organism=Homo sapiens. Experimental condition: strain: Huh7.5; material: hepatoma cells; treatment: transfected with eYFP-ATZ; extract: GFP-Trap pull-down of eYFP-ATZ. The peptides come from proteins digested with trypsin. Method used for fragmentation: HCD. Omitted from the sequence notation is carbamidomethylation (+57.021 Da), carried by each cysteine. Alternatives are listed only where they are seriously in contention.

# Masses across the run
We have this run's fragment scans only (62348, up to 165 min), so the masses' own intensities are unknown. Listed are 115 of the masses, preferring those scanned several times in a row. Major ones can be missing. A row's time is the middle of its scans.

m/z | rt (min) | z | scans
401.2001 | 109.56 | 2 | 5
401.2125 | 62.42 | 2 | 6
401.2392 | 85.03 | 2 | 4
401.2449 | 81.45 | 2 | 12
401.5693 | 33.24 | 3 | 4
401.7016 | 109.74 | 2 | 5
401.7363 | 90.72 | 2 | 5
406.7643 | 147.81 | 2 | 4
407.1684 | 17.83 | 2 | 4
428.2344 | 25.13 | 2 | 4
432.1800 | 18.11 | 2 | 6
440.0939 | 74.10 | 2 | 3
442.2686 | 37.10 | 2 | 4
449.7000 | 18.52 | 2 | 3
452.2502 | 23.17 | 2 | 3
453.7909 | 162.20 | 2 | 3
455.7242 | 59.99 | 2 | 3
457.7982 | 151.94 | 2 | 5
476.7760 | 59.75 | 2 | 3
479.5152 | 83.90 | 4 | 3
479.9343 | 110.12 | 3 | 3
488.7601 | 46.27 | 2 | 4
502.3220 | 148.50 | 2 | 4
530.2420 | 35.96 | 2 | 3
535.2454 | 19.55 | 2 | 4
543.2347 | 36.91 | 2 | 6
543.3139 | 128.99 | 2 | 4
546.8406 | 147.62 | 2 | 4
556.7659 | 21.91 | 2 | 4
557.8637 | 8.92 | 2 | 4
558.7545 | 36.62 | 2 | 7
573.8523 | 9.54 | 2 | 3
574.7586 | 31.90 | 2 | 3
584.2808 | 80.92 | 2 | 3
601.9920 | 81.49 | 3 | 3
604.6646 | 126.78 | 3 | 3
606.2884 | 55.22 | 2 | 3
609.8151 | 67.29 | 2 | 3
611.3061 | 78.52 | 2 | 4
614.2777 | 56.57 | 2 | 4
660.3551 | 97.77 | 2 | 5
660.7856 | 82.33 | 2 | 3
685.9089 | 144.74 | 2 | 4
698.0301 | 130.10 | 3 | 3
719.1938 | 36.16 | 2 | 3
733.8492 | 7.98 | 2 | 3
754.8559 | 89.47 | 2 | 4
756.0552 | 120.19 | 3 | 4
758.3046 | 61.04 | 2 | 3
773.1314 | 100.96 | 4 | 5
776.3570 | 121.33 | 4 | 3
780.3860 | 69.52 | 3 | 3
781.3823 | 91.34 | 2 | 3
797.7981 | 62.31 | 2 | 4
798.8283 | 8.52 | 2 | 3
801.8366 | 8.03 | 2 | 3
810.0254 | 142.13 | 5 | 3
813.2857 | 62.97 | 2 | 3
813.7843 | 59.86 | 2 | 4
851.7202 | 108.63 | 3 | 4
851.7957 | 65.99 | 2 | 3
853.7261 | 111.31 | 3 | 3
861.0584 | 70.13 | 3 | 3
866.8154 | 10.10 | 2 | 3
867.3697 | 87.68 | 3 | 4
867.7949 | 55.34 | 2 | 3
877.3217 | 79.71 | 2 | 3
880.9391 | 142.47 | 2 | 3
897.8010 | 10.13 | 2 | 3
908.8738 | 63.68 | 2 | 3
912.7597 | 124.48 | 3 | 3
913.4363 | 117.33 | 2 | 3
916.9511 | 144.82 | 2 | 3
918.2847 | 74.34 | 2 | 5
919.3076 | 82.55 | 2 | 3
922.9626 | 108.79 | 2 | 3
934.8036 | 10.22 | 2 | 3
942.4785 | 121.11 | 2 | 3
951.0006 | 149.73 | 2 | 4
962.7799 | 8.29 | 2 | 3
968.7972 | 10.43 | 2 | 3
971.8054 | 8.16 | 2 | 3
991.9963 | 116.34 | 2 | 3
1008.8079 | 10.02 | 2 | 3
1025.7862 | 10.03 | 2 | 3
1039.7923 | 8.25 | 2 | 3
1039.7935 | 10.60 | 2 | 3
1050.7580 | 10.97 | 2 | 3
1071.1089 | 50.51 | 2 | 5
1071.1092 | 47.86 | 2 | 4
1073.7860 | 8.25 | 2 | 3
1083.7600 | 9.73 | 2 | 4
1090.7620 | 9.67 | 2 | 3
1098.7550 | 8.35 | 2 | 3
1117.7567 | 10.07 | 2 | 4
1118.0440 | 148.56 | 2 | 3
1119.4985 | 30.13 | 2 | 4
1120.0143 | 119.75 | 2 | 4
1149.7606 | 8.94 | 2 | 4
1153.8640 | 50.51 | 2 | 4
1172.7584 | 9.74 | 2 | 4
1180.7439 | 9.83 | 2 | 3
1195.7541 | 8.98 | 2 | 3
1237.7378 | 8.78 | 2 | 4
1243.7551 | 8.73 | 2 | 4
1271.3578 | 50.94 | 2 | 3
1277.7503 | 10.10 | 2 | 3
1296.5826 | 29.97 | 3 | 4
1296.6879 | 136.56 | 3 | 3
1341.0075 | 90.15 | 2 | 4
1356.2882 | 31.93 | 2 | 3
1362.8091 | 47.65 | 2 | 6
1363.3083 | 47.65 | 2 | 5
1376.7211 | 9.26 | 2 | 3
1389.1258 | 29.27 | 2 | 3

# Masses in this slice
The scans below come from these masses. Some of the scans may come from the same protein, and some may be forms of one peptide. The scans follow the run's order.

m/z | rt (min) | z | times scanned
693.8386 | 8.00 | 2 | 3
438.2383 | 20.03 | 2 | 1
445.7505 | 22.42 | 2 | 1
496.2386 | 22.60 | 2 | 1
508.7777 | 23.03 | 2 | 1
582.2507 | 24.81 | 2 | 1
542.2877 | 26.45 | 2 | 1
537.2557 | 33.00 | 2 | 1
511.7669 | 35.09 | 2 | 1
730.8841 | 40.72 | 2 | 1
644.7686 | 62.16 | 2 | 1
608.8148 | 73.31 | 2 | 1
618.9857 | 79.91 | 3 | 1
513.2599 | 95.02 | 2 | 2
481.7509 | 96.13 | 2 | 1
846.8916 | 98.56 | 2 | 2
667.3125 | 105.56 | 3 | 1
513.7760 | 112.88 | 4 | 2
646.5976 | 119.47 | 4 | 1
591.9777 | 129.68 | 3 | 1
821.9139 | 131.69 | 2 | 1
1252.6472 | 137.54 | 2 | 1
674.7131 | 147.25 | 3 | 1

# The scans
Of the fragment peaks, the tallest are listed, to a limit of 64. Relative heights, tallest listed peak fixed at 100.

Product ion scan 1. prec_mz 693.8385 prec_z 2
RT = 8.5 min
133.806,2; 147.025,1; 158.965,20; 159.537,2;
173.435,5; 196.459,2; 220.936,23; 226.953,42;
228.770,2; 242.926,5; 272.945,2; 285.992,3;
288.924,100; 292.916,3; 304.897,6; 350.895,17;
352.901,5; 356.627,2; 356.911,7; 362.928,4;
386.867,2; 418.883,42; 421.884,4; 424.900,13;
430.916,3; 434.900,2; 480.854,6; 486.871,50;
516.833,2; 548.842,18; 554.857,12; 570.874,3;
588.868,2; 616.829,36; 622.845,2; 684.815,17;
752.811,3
Potential peptides: no confident match

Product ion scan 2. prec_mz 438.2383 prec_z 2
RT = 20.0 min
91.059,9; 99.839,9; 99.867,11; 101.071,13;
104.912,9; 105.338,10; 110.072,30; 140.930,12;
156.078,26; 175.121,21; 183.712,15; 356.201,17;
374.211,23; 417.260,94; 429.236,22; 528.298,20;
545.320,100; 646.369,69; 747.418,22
Potential peptides: {"AGTTQGGKR": 0.99}
What each peak is: 545.32 is y5, 417.26 is y4, 646.37 is y6, 374.21 is y7²⁺, 429.24 is p-H2O²⁺, 747.42 is y7, 175.12 is y1, 528.30 is y5-NH3, 101.07 is a2

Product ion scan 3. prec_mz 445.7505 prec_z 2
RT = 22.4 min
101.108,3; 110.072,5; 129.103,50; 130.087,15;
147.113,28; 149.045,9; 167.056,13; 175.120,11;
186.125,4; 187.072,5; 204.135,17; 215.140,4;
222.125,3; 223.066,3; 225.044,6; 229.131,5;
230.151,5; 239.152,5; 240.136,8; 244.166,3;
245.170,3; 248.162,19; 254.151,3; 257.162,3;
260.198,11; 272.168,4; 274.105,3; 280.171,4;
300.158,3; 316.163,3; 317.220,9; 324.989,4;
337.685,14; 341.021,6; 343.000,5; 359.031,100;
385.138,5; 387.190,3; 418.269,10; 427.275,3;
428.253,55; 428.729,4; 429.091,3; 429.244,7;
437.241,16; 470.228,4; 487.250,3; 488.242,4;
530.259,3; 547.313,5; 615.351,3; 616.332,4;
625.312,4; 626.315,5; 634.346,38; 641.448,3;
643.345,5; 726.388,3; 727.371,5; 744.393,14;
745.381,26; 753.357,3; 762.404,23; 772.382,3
Potential peptides: {"KQSEGLTK": 0.99}
What each peak is: 129.10 is y1-H2O, 634.35 is y6, 147.11 is y1, 745.38 is y7-NH3, 762.40 is y7, 248.16 is y2, 437.24 is p-NH3²⁺, 130.09 is y1-NH3, 744.39 is b7, 418.27 is y4, 240.14 is b2-NH3, 727.37 is b7-NH3, 239.15 is b2-H2O, 643.35 is b6, 626.32 is b6-NH3, 230.15 is y2-H2O, 547.31 is y5, 616.33 is y6-H2O, 387.19 is internal SEGL, 530.26 is b5, 257.16 is b2, 726.39 is b7-H2O, 615.35 is a6, 274.11 is internal SEG, 101.11 is a1, 300.16 is internal EGL

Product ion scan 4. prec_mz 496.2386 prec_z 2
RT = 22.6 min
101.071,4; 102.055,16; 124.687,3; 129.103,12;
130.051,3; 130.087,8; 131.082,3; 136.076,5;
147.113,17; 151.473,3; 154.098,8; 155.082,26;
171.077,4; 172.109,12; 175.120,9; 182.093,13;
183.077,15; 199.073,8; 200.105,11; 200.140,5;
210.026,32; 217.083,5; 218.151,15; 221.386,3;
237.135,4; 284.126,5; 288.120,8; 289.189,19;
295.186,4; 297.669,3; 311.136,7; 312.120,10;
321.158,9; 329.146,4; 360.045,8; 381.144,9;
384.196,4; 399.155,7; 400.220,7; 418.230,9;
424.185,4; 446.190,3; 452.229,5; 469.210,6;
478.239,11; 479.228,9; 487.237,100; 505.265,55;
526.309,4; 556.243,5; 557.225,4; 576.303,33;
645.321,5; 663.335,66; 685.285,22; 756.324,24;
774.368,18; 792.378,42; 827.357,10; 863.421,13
Potential peptides: {"QAESASEAAK": 0.99}
What each peak is: 487.24 is p-H2O²⁺, 663.34 is y7, 505.27 is y5, 792.38 is y8, 576.30 is y6, 756.32 is b8-H2O, 685.29 is b7-H2O, 289.19 is y3, 774.37 is y8-H2O, 147.11 is y1, 102.06 is imm(E), 218.15 is y2, 183.08 is b2-NH3, 182.09 is b2-H2O, 863.42 is y9, 129.10 is y1-H2O, 172.11 is a2, 200.11 is b2, 312.12 is b3-NH3, 827.36 is b9-H2O, 418.23 is y4, 288.12 is internal AES, 130.09 is y1-NH3, 199.07 is internal ES-H2O, 311.14 is b3-H2O, 400.22 is y4-H2O, 399.16 is b4-NH3, 469.21 is b5-H2O, 217.08 is internal ES, 200.14 is y2-H2O, 645.32 is y7-H2O, 556.24 is b6-H2O, 101.07 is a1, 557.23 is b6-NH3, 329.15 is b3

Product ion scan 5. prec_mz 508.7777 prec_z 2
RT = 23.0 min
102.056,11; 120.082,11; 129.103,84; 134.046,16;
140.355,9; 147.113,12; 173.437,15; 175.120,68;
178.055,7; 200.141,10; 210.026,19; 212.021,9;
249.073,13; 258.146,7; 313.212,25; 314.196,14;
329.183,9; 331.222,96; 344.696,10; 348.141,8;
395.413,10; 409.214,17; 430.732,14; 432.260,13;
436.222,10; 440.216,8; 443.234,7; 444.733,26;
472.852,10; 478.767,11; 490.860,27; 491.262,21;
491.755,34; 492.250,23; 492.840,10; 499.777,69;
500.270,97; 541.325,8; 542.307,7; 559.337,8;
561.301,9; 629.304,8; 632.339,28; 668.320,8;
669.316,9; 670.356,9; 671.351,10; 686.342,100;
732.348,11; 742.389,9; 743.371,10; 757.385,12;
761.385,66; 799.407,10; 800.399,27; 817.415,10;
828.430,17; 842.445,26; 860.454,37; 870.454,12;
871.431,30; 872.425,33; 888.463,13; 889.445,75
Potential peptides: {"KAEELDRR": 0.99}
What each peak is: 686.34 is b6, 500.27 is p-NH3²⁺, 331.22 is y2, 499.78 is p-H2O²⁺, 175.12 is y1, 871.43 is y7-NH3, 800.40 is y6-NH3, 842.45 is b7, 444.73 is y7²⁺, 313.21 is y2-H2O, 409.21 is y6²⁺, 314.20 is y2-NH3, 888.46 is y7, 870.45 is y7-H2O, 102.06 is imm(E), 436.22 is y7-NH3²⁺, 799.41 is y6-H2O, 671.35 is y5-NH3, 817.42 is y6, 200.14 is b2, 344.70 is y5²⁺, 669.32 is b6-NH3, 329.18 is b3, 559.34 is y4, 668.32 is b6-H2O, 541.33 is y4-H2O, 440.22 is b4-H2O, 542.31 is y4-NH3

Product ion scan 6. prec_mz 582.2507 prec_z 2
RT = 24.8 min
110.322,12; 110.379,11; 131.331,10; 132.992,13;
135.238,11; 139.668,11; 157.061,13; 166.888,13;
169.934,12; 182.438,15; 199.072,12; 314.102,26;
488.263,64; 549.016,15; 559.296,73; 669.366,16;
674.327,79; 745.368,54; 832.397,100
Potential peptides: {"DSESADAGGAQR": 0.90}
What each peak is: 832.40 is y9, 674.33 is y7, 559.30 is y6, 488.26 is y5, 745.37 is y8, 314.10 is b3-H2O

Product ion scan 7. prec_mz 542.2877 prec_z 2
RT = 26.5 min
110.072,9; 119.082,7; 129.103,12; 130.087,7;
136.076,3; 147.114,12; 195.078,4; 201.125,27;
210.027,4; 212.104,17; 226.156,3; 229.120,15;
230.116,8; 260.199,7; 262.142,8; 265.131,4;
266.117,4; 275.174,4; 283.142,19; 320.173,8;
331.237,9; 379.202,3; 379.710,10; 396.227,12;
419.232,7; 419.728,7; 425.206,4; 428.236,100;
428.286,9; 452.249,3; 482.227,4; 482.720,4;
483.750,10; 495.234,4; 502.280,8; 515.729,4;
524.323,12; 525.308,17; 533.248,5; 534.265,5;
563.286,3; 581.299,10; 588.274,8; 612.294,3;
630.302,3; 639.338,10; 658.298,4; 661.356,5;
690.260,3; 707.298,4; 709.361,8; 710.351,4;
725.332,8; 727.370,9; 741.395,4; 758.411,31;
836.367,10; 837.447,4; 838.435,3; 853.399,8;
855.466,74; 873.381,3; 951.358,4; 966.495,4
Potential peptides: {"VEPPKEEQK": 0.99}
What each peak is: 428.24 is y7²⁺, 855.47 is y7, 758.41 is y6, 201.13 is a2, 229.12 is b2, 129.10 is y1-H2O, 147.11 is y1, 483.75 is y8-H2O²⁺, 581.30 is internal PPKEE, 379.71 is y6²⁺, 709.36 is internal PPKEEQ, 130.09 is y1-NH3, 419.23 is y7-H2O²⁺, 661.36 is y5, 966.50 is y8-H2O, 275.17 is y2, 837.45 is y7-H2O, 838.44 is y7-NH3, 226.16 is internal PK

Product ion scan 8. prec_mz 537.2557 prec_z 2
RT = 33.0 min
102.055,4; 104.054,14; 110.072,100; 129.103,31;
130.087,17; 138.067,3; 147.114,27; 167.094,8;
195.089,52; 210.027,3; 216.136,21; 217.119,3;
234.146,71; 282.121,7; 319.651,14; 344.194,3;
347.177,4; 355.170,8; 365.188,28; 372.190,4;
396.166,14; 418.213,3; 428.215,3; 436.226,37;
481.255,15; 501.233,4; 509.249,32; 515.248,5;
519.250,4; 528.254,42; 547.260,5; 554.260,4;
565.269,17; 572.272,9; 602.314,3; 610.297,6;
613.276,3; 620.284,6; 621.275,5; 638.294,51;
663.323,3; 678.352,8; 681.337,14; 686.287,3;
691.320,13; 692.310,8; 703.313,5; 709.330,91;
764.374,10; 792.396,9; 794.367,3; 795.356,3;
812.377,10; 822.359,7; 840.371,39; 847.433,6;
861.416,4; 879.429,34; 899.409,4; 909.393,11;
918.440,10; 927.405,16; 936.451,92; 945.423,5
Potential peptides: {"HGSNIEAMSK": 0.99}
What each peak is: 110.07 is imm(H), 936.45 is y9, 709.33 is b7, 234.15 is y2, 195.09 is b2, 638.29 is b6, 528.25 is p-H2O²⁺, 840.37 is b8, 436.23 is y4, 879.43 is y8, 509.25 is b5, 129.10 is y1-H2O, 365.19 is y3, 147.11 is y1, 216.14 is y2-H2O, 130.09 is y1-NH3, 565.27 is y5, 927.41 is b9, 481.26 is a5, 319.65 is b6²⁺, 681.34 is a7, 104.05 is imm(M), 396.17 is b4, 691.32 is b7-H2O, 909.39 is b9-H2O, 812.38 is a8, 918.44 is y9-H2O, 792.40 is y7, 167.09 is a2, 355.17 is b7²⁺, 678.35 is y6, 692.31 is b7-NH3, 822.36 is b8-H2O, 282.12 is b3, 610.30 is a6, 620.28 is b6-H2O, 547.26 is y5-H2O, 372.19 is internal GSNI, 861.42 is y8-H2O, 899.41 is a9, 102.06 is imm(E), 347.18 is y3-H2O, 217.12 is y2-NH3, 428.22 is internal NIEA, 418.21 is y4-H2O

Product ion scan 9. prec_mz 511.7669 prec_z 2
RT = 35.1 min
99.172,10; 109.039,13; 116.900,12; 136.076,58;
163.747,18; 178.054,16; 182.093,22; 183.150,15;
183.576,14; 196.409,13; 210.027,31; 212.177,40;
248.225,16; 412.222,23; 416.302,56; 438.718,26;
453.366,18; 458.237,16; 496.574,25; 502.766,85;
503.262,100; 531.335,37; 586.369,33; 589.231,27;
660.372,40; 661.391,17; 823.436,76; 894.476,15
Potential peptides: {"QAYEDLRK": 0.99}
What each peak is: 503.26 is p-NH3²⁺, 502.77 is p-H2O²⁺, 823.44 is y6, 136.08 is imm(Y), 416.30 is y3, 660.37 is y5, 531.34 is y4, 589.23 is b5-H2O, 438.72 is b7²⁺, 412.22 is y6²⁺, 182.09 is b2-H2O, 894.48 is y7

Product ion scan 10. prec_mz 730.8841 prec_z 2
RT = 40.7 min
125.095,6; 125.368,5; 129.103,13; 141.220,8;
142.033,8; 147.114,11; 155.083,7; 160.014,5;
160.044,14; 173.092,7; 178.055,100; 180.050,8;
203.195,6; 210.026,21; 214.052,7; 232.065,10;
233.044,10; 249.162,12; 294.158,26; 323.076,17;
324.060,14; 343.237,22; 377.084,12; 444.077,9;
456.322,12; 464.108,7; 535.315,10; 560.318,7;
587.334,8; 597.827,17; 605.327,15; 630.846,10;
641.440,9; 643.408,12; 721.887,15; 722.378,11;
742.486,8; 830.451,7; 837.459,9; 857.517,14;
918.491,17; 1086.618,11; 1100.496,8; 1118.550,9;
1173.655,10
Potential peptides: {"EASSTQDTGKLPVK": 0.99}
What each peak is: 343.24 is y3, 721.89 is p-H2O²⁺, 857.52 is y8, 129.10 is y1-H2O, 456.32 is y4, 1086.62 is y10, 722.38 is p-NH3²⁺, 147.11 is y1, 630.85 is y12²⁺, 1173.66 is y11, 641.44 is y6, 1118.55 is b11, 742.49 is y7, 587.33 is y11²⁺, 173.09 is a2

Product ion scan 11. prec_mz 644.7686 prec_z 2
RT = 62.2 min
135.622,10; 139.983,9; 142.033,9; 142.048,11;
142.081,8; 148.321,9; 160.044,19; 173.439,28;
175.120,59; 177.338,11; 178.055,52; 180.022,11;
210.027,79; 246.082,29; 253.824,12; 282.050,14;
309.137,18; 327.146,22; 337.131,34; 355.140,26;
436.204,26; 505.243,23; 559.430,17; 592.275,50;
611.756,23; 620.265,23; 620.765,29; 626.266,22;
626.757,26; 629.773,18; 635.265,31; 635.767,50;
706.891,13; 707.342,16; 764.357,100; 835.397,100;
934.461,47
Potential peptides: unassigned

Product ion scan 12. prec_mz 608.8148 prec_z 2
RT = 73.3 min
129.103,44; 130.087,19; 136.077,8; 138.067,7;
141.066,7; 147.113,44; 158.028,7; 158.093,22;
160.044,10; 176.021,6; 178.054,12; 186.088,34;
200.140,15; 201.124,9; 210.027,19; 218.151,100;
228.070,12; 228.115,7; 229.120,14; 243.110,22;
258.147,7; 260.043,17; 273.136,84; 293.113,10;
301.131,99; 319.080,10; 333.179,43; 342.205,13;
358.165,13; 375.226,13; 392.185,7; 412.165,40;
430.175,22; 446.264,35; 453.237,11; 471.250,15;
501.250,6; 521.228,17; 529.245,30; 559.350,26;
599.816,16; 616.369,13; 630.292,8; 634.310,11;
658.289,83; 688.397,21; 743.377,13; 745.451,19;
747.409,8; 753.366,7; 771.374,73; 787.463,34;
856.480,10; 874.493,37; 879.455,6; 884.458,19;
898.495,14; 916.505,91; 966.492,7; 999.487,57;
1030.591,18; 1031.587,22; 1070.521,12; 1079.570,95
Potential peptides: {"HYEVEILDAK": 0.99}
What each peak is: 218.15 is y2, 301.13 is b2, 1079.57 is y9, 916.51 is y8, 273.14 is a2, 658.29 is b5, 771.37 is b6, 999.49 is b8, 147.11 is y1, 129.10 is y1-H2O, 333.18 is y3, 412.17 is b3-H2O, 446.26 is y4, 787.46 is y7, 529.25 is b4, 559.35 is y5, 430.18 is b3, 688.40 is y6, 884.46 is b7, 130.09 is y1-NH3, 521.23 is internal YEVE, 599.82 is p-H2O²⁺, 471.25 is internal EVEI, 200.14 is y2-H2O, 898.50 is y8-H2O, 229.12 is internal EV, 743.38 is a6, 358.17 is internal EVE, 342.21 is internal VEI, 1070.52 is b9, 293.11 is internal YE, 201.12 is y2-NH3, 630.29 is a5, 136.08 is imm(Y), 753.37 is b6-H2O, 392.19 is internal YEV, 501.25 is a4

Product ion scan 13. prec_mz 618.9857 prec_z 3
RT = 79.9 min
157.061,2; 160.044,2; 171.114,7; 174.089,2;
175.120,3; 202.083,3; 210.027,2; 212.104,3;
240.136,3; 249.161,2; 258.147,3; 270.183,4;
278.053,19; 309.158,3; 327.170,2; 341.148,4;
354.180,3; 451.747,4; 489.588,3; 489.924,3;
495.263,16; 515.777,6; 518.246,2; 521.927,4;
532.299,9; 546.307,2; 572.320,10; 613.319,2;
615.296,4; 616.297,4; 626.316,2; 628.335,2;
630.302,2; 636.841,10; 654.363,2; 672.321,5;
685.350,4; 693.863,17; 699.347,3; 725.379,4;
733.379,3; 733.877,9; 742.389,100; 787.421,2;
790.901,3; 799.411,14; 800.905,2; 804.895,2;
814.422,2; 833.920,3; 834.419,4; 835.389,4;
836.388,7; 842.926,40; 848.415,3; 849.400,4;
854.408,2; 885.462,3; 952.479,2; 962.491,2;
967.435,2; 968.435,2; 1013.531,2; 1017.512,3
Potential peptides: {"GLSNPNELQAAIDSNRR": 0.99}
What each peak is: 742.39 is y13²⁺, 842.93 is y15²⁺, 693.86 is y12²⁺, 799.41 is y14²⁺, 572.32 is y10²⁺, 636.84 is y11²⁺, 733.88 is y13-NH3²⁺, 532.30 is y4, 171.11 is b2, 515.78 is y9²⁺, 685.35 is y12-NH3²⁺, 834.42 is y15-NH3²⁺, 451.75 is y8²⁺, 341.15 is internal PNE, 258.15 is b3, 202.08 is internal SN, 354.18 is b4-H2O, 885.46 is y8-NH3, 212.10 is internal NP, 733.38 is y13-H2O²⁺, 833.92 is y15-H2O²⁺, 175.12 is y1, 240.14 is b3-H2O, 790.90 is y14-NH3²⁺, 630.30 is y5-NH3, 814.42 is y7-NH3, 613.32 is p-NH3³⁺, 174.09 is internal SN-CO

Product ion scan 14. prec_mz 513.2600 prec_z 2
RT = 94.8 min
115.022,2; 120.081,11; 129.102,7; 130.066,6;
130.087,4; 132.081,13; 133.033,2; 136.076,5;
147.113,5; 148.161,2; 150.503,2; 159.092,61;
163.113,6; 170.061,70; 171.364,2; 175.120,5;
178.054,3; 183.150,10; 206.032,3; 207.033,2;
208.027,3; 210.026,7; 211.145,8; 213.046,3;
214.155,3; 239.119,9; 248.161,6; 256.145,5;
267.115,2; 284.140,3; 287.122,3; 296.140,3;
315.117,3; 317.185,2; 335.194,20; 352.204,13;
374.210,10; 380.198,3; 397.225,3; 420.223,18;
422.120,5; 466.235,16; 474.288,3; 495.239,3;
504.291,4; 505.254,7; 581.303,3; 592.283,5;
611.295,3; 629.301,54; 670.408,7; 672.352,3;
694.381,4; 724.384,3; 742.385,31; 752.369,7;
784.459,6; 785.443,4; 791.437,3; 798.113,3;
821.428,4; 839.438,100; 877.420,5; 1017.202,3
Potential peptides: {"WPLYMSTK": 0.99}
What each peak is: 839.44 is y7, 159.09 is imm(W), 629.30 is y5, 742.39 is y6, 335.19 is y3, 420.22 is y7²⁺, 466.24 is y4, 374.21 is internal PLY, 183.15 is internal PL-CO, 211.15 is internal PL, 505.25 is internal PLYM, 129.10 is y1-H2O, 248.16 is y2, 147.11 is y1, 256.15 is a2, 136.08 is imm(Y), 592.28 is internal PLYMS, 130.09 is y1-NH3, 821.43 is y7-H2O, 611.30 is y5-H2O, 397.23 is b3, 284.14 is b2, 317.19 is y3-H2O

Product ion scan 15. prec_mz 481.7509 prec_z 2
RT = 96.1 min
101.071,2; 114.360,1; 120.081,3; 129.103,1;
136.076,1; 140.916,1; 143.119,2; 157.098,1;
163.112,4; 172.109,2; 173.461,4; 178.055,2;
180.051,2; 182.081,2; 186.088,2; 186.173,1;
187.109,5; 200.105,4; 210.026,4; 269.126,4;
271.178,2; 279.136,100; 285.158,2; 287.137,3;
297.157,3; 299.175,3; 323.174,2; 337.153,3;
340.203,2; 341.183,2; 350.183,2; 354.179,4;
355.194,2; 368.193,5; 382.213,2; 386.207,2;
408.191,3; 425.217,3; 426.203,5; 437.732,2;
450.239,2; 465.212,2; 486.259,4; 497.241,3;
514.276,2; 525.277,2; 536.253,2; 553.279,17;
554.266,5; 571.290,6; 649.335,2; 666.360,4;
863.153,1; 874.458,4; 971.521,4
Potential peptides: {"QASVGAGIPY": 0.99}
What each peak is: 279.14 is y2, 553.28 is b7-H2O, 571.29 is b7, 368.19 is b4-H2O, 187.11 is internal SV, 426.20 is b5-NH3, 554.27 is b7-NH3, 269.13 is b3-H2O, 666.36 is b8-H2O, 200.11 is b2, 425.22 is b5-H2O, 287.14 is b3, 299.18 is internal GAGI, 497.24 is b6-NH3, 182.08 is y1, 386.21 is b4, 285.16 is internal VGAG, 186.09 is internal GAG, 172.11 is a2, 101.07 is a1, 129.10 is internal VG-CO, 157.10 is internal VG, 136.08 is imm(Y)

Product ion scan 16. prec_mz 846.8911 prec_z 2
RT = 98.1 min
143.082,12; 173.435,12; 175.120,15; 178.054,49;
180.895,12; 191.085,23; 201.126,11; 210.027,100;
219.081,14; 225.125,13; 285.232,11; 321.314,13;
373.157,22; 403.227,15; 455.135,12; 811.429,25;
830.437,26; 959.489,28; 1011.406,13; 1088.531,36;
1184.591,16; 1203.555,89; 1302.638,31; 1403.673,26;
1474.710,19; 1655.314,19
Potential peptides: {"SMATVDEEEQAVLDR": 0.99}
What each peak is: 1203.56 is y10, 1088.53 is y9, 1302.64 is y11, 959.49 is y8, 830.44 is y7, 1403.67 is y12, 191.09 is a2, 373.16 is b4-H2O, 1474.71 is y13, 403.23 is y3, 175.12 is y1, 219.08 is b2, 201.13 is internal TV

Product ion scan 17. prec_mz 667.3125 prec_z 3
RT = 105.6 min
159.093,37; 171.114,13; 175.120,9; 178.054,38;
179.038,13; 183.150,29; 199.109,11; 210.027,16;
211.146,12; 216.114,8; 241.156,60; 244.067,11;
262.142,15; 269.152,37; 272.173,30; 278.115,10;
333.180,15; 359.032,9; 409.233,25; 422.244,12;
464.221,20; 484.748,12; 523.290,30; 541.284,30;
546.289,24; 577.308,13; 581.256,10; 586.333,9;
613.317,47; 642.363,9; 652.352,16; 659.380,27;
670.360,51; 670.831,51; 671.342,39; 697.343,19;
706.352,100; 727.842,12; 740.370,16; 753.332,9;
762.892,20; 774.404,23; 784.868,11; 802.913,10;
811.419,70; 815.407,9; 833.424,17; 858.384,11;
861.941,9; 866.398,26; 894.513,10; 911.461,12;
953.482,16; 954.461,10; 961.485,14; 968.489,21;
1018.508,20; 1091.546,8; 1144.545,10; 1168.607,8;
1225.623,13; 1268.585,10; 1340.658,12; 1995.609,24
Potential peptides: {"(+26)-LEYNYNSHNVYIMADK": 0.80}
What each peak is: 241.16 is a2, 269.15 is b2, 866.40 is y14²⁺, 464.22 is y4, 740.37 is y6, 953.48 is y8, 262.14 is y2, 333.18 is y3, 577.31 is y5, 727.84 is y12²⁺, 784.87 is y13²⁺, 581.26 is b9²⁺

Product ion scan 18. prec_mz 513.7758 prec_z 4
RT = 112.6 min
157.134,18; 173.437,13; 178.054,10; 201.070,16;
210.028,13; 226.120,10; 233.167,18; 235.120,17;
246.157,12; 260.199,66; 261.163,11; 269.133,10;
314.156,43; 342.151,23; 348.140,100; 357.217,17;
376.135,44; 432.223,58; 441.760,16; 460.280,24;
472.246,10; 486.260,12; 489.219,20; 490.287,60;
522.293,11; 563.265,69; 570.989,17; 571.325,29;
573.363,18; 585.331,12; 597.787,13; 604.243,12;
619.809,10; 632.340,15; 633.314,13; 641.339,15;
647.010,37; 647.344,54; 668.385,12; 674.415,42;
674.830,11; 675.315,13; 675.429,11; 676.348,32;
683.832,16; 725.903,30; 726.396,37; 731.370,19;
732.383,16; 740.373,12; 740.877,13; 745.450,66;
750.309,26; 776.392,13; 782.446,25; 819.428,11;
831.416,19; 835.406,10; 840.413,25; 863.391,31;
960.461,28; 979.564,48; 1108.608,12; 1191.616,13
Potential peptides: no peptide assigned

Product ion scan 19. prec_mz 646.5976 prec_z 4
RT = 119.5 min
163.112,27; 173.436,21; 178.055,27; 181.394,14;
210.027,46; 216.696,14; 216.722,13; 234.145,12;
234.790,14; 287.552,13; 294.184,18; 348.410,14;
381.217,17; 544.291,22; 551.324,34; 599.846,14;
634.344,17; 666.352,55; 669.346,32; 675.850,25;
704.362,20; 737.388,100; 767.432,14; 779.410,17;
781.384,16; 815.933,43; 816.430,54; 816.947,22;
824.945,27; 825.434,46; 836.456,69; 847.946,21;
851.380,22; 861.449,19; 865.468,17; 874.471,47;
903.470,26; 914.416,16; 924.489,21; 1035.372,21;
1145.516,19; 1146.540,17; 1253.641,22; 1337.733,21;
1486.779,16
Potential peptides: {"DKETGDIKELHAPLTVVADGLFSK": 0.90}
What each peak is: 737.39 is y7, 836.46 is y8, 666.35 is y6, 816.43 is b15-NH3²⁺, 874.47 is b16²⁺, 815.93 is b15-H2O²⁺, 551.32 is y5, 669.35 is b12²⁺, 824.95 is b15²⁺, 865.47 is b16-H2O²⁺, 381.22 is y3, 234.15 is y2

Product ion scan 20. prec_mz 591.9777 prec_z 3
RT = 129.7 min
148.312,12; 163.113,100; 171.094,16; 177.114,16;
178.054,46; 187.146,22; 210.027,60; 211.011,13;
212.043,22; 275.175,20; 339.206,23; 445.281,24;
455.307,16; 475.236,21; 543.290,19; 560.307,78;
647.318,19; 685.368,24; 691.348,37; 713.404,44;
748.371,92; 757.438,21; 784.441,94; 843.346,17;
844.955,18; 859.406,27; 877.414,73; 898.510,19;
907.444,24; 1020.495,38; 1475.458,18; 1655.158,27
Potential peptides: {"VPLQGFAALEGMN(deam)GIQK": 0.98}
What each peak is: 784.44 is b8, 748.37 is y7, 560.31 is y5, 877.41 is y8, 713.40 is b7, 691.35 is y6, 859.41 is y8-H2O, 445.28 is y4, 339.21 is internal PLQ, 275.18 is y2

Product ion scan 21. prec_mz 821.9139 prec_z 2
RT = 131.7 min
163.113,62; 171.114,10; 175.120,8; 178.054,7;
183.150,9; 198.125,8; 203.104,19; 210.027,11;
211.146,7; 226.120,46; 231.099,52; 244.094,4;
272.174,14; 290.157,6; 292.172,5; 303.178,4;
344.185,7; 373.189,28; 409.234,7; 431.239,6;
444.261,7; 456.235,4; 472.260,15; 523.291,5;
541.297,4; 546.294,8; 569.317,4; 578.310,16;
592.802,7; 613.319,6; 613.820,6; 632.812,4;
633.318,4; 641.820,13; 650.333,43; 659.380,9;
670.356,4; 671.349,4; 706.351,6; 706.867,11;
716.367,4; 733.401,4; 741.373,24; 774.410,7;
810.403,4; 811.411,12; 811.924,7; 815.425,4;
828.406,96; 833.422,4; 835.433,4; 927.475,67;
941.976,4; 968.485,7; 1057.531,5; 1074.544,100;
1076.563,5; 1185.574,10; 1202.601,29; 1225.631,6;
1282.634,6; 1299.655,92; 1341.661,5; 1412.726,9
Potential peptides: {"TELPQFVSYFQQR": 0.99}
What each peak is: 1074.54 is y8, 828.41 is y6, 1299.66 is y10, 927.48 is y7, 231.10 is b2, 226.12 is internal PQ, 650.33 is y10²⁺, 1202.60 is y9, 373.19 is internal PQF, 741.37 is y5, 203.10 is a2, 578.31 is y4, 472.26 is internal PQFV, 641.82 is y10-NH3²⁺, 1185.57 is y9-NH3, 183.15 is internal LP-CO, 198.13 is internal PQ-CO, 175.12 is y1, 592.80 is y9-H2O²⁺, 344.19 is b3, 211.15 is internal LP, 431.24 is y3, 1282.63 is y10-NH3, 303.18 is y2, 716.37 is b6

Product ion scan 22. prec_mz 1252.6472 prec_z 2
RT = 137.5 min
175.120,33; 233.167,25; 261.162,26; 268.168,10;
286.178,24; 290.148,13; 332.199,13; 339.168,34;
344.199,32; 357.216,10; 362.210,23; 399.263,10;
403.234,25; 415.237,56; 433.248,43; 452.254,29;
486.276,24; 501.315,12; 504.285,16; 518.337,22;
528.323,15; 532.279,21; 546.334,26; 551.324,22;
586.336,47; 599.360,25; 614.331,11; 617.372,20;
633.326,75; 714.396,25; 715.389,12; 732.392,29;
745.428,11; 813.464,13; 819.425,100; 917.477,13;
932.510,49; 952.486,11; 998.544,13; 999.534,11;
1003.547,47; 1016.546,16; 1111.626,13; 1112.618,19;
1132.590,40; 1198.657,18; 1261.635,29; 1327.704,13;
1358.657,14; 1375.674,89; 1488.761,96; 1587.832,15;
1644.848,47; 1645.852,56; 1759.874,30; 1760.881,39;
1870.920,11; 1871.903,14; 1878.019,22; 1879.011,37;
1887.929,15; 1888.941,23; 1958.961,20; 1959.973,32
Potential peptides: {"FLTALAQDGVINEEALSVTELDR": 0.99}
What each peak is: 819.43 is y7, 1488.76 is y13, 1375.67 is y12, 633.33 is y5, 1645.85 is y15 M+1, 415.24 is b4-H2O, 932.51 is y8, 1003.55 is y9, 1644.85 is y15, 433.25 is b4, 1132.59 is y10, 1760.88 is y16 M+1, 175.12 is y1, 1959.97 is y18 M+1, 344.20 is b3-H2O, 1759.87 is y16, 732.39 is y6, 1261.64 is y11, 261.16 is b2, 546.33 is b5, 233.17 is a2, 403.23 is y3, 599.36 is b6-H2O, 286.18 is internal LTA, 362.21 is b3, 1888.94 is y17 M+1, 518.34 is a5, 532.28 is y4, 617.37 is b6, 1958.96 is y18, 1112.62 is b11-NH3, 1016.55 is b10, 528.32 is b5-H2O, 1587.83 is y14, 1887.93 is y17, 1358.66 is y12-NH3, 1111.63 is b11-H2O, 998.54 is b10-H2O, 290.15 is y2, 917.48 is b9, 745.43 is b7, 999.53 is b10-NH3, 1870.92 is y17-NH3, 268.17 is internal LTA-H2O, 399.26 is internal LTAL, 357.22 is internal TALA

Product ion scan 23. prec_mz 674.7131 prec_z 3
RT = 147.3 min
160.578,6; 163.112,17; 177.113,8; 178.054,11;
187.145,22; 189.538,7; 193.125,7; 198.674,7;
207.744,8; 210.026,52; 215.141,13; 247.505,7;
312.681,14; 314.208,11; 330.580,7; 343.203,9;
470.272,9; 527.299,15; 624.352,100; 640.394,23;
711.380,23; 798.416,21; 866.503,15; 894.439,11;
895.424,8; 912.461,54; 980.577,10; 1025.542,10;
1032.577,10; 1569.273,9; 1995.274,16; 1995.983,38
Potential peptides: {"TLVEQLLSLLNSSPGPPTR": 0.99}
What each peak is: 624.35 is y6, 912.46 is y9, 711.38 is y7, 187.15 is a2, 798.42 is y8, 866.50 is b8-H2O, 527.30 is y5, 312.68 is y6²⁺, 215.14 is b2, 314.21 is b3, 894.44 is y9-H2O, 1025.54 is y10, 980.58 is b9-NH3, 470.27 is y4, 895.42 is y9-NH3

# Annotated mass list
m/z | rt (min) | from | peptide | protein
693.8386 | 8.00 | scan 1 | unknown | -
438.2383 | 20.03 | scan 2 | AGTTQGGKR | HUWE1
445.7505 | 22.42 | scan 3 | KQSEGLTK | BCAP31
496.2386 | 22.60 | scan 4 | QAESASEAAK | BCAP31
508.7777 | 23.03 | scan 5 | KAEELDRR | SCAMP3
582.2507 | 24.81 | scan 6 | DSESADAGGAQR | SNX9
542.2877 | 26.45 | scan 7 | VEPPKEEQK | HSPA4
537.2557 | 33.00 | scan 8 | HGSNIEAMSK | ACAT2
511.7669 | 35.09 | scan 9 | QAYEDLRK | SMC4
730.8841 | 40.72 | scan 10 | EASSTQDTGKLPVK | CSK
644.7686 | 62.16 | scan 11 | unknown | -
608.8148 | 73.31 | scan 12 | HYEVEILDAK | TECR
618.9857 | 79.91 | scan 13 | GLSNPNELQAAIDSNRR | ARID3A
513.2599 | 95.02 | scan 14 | WPLYMSTK | IDH2
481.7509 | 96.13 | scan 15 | QASVGAGIPY | ACAT2
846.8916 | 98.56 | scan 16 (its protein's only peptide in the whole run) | SMATVDEEEQAVLDR | NUDCD3 (rests on one peptide)
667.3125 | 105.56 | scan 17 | (+26)-LEYNYNSHNVYIMADK (uncertain) | GFP, if the peptide is right
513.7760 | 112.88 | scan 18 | unknown | -
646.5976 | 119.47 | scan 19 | DKETGDIKELHAPLTVVADGLFSK | SQLE
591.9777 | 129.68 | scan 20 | VPLQGFAALEGMN(deam)GIQK | HUWE1
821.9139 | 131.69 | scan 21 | TELPQFVSYFQQR | TTLL12
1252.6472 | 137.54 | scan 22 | FLTALAQDGVINEEALSVTELDR | PDCD6IP
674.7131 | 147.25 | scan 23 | TLVEQLLSLLNSSPGPPTR | HEATR5A

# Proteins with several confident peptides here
- Scans 2 and 20: 2 peptides of E3 ubiquitin-protein ligase HUWE1 (HUWE1, Q7Z6Z7). These scans cover residues 981-989 and 4306-4322 of its 4374 residues.
- Scans 3 and 4: 2 peptides of B-cell receptor-associated protein 31 (BCAP31, P51572). These scans cover residues 139-148 and 214-221 of its 246 residues.
- Scans 8 and 15: 2 peptides of Acetyl-CoA acetyltransferase, cytosolic (ACAT2, Q9BWD1). These scans cover residues 72-81 and 224-233 of its 397 residues.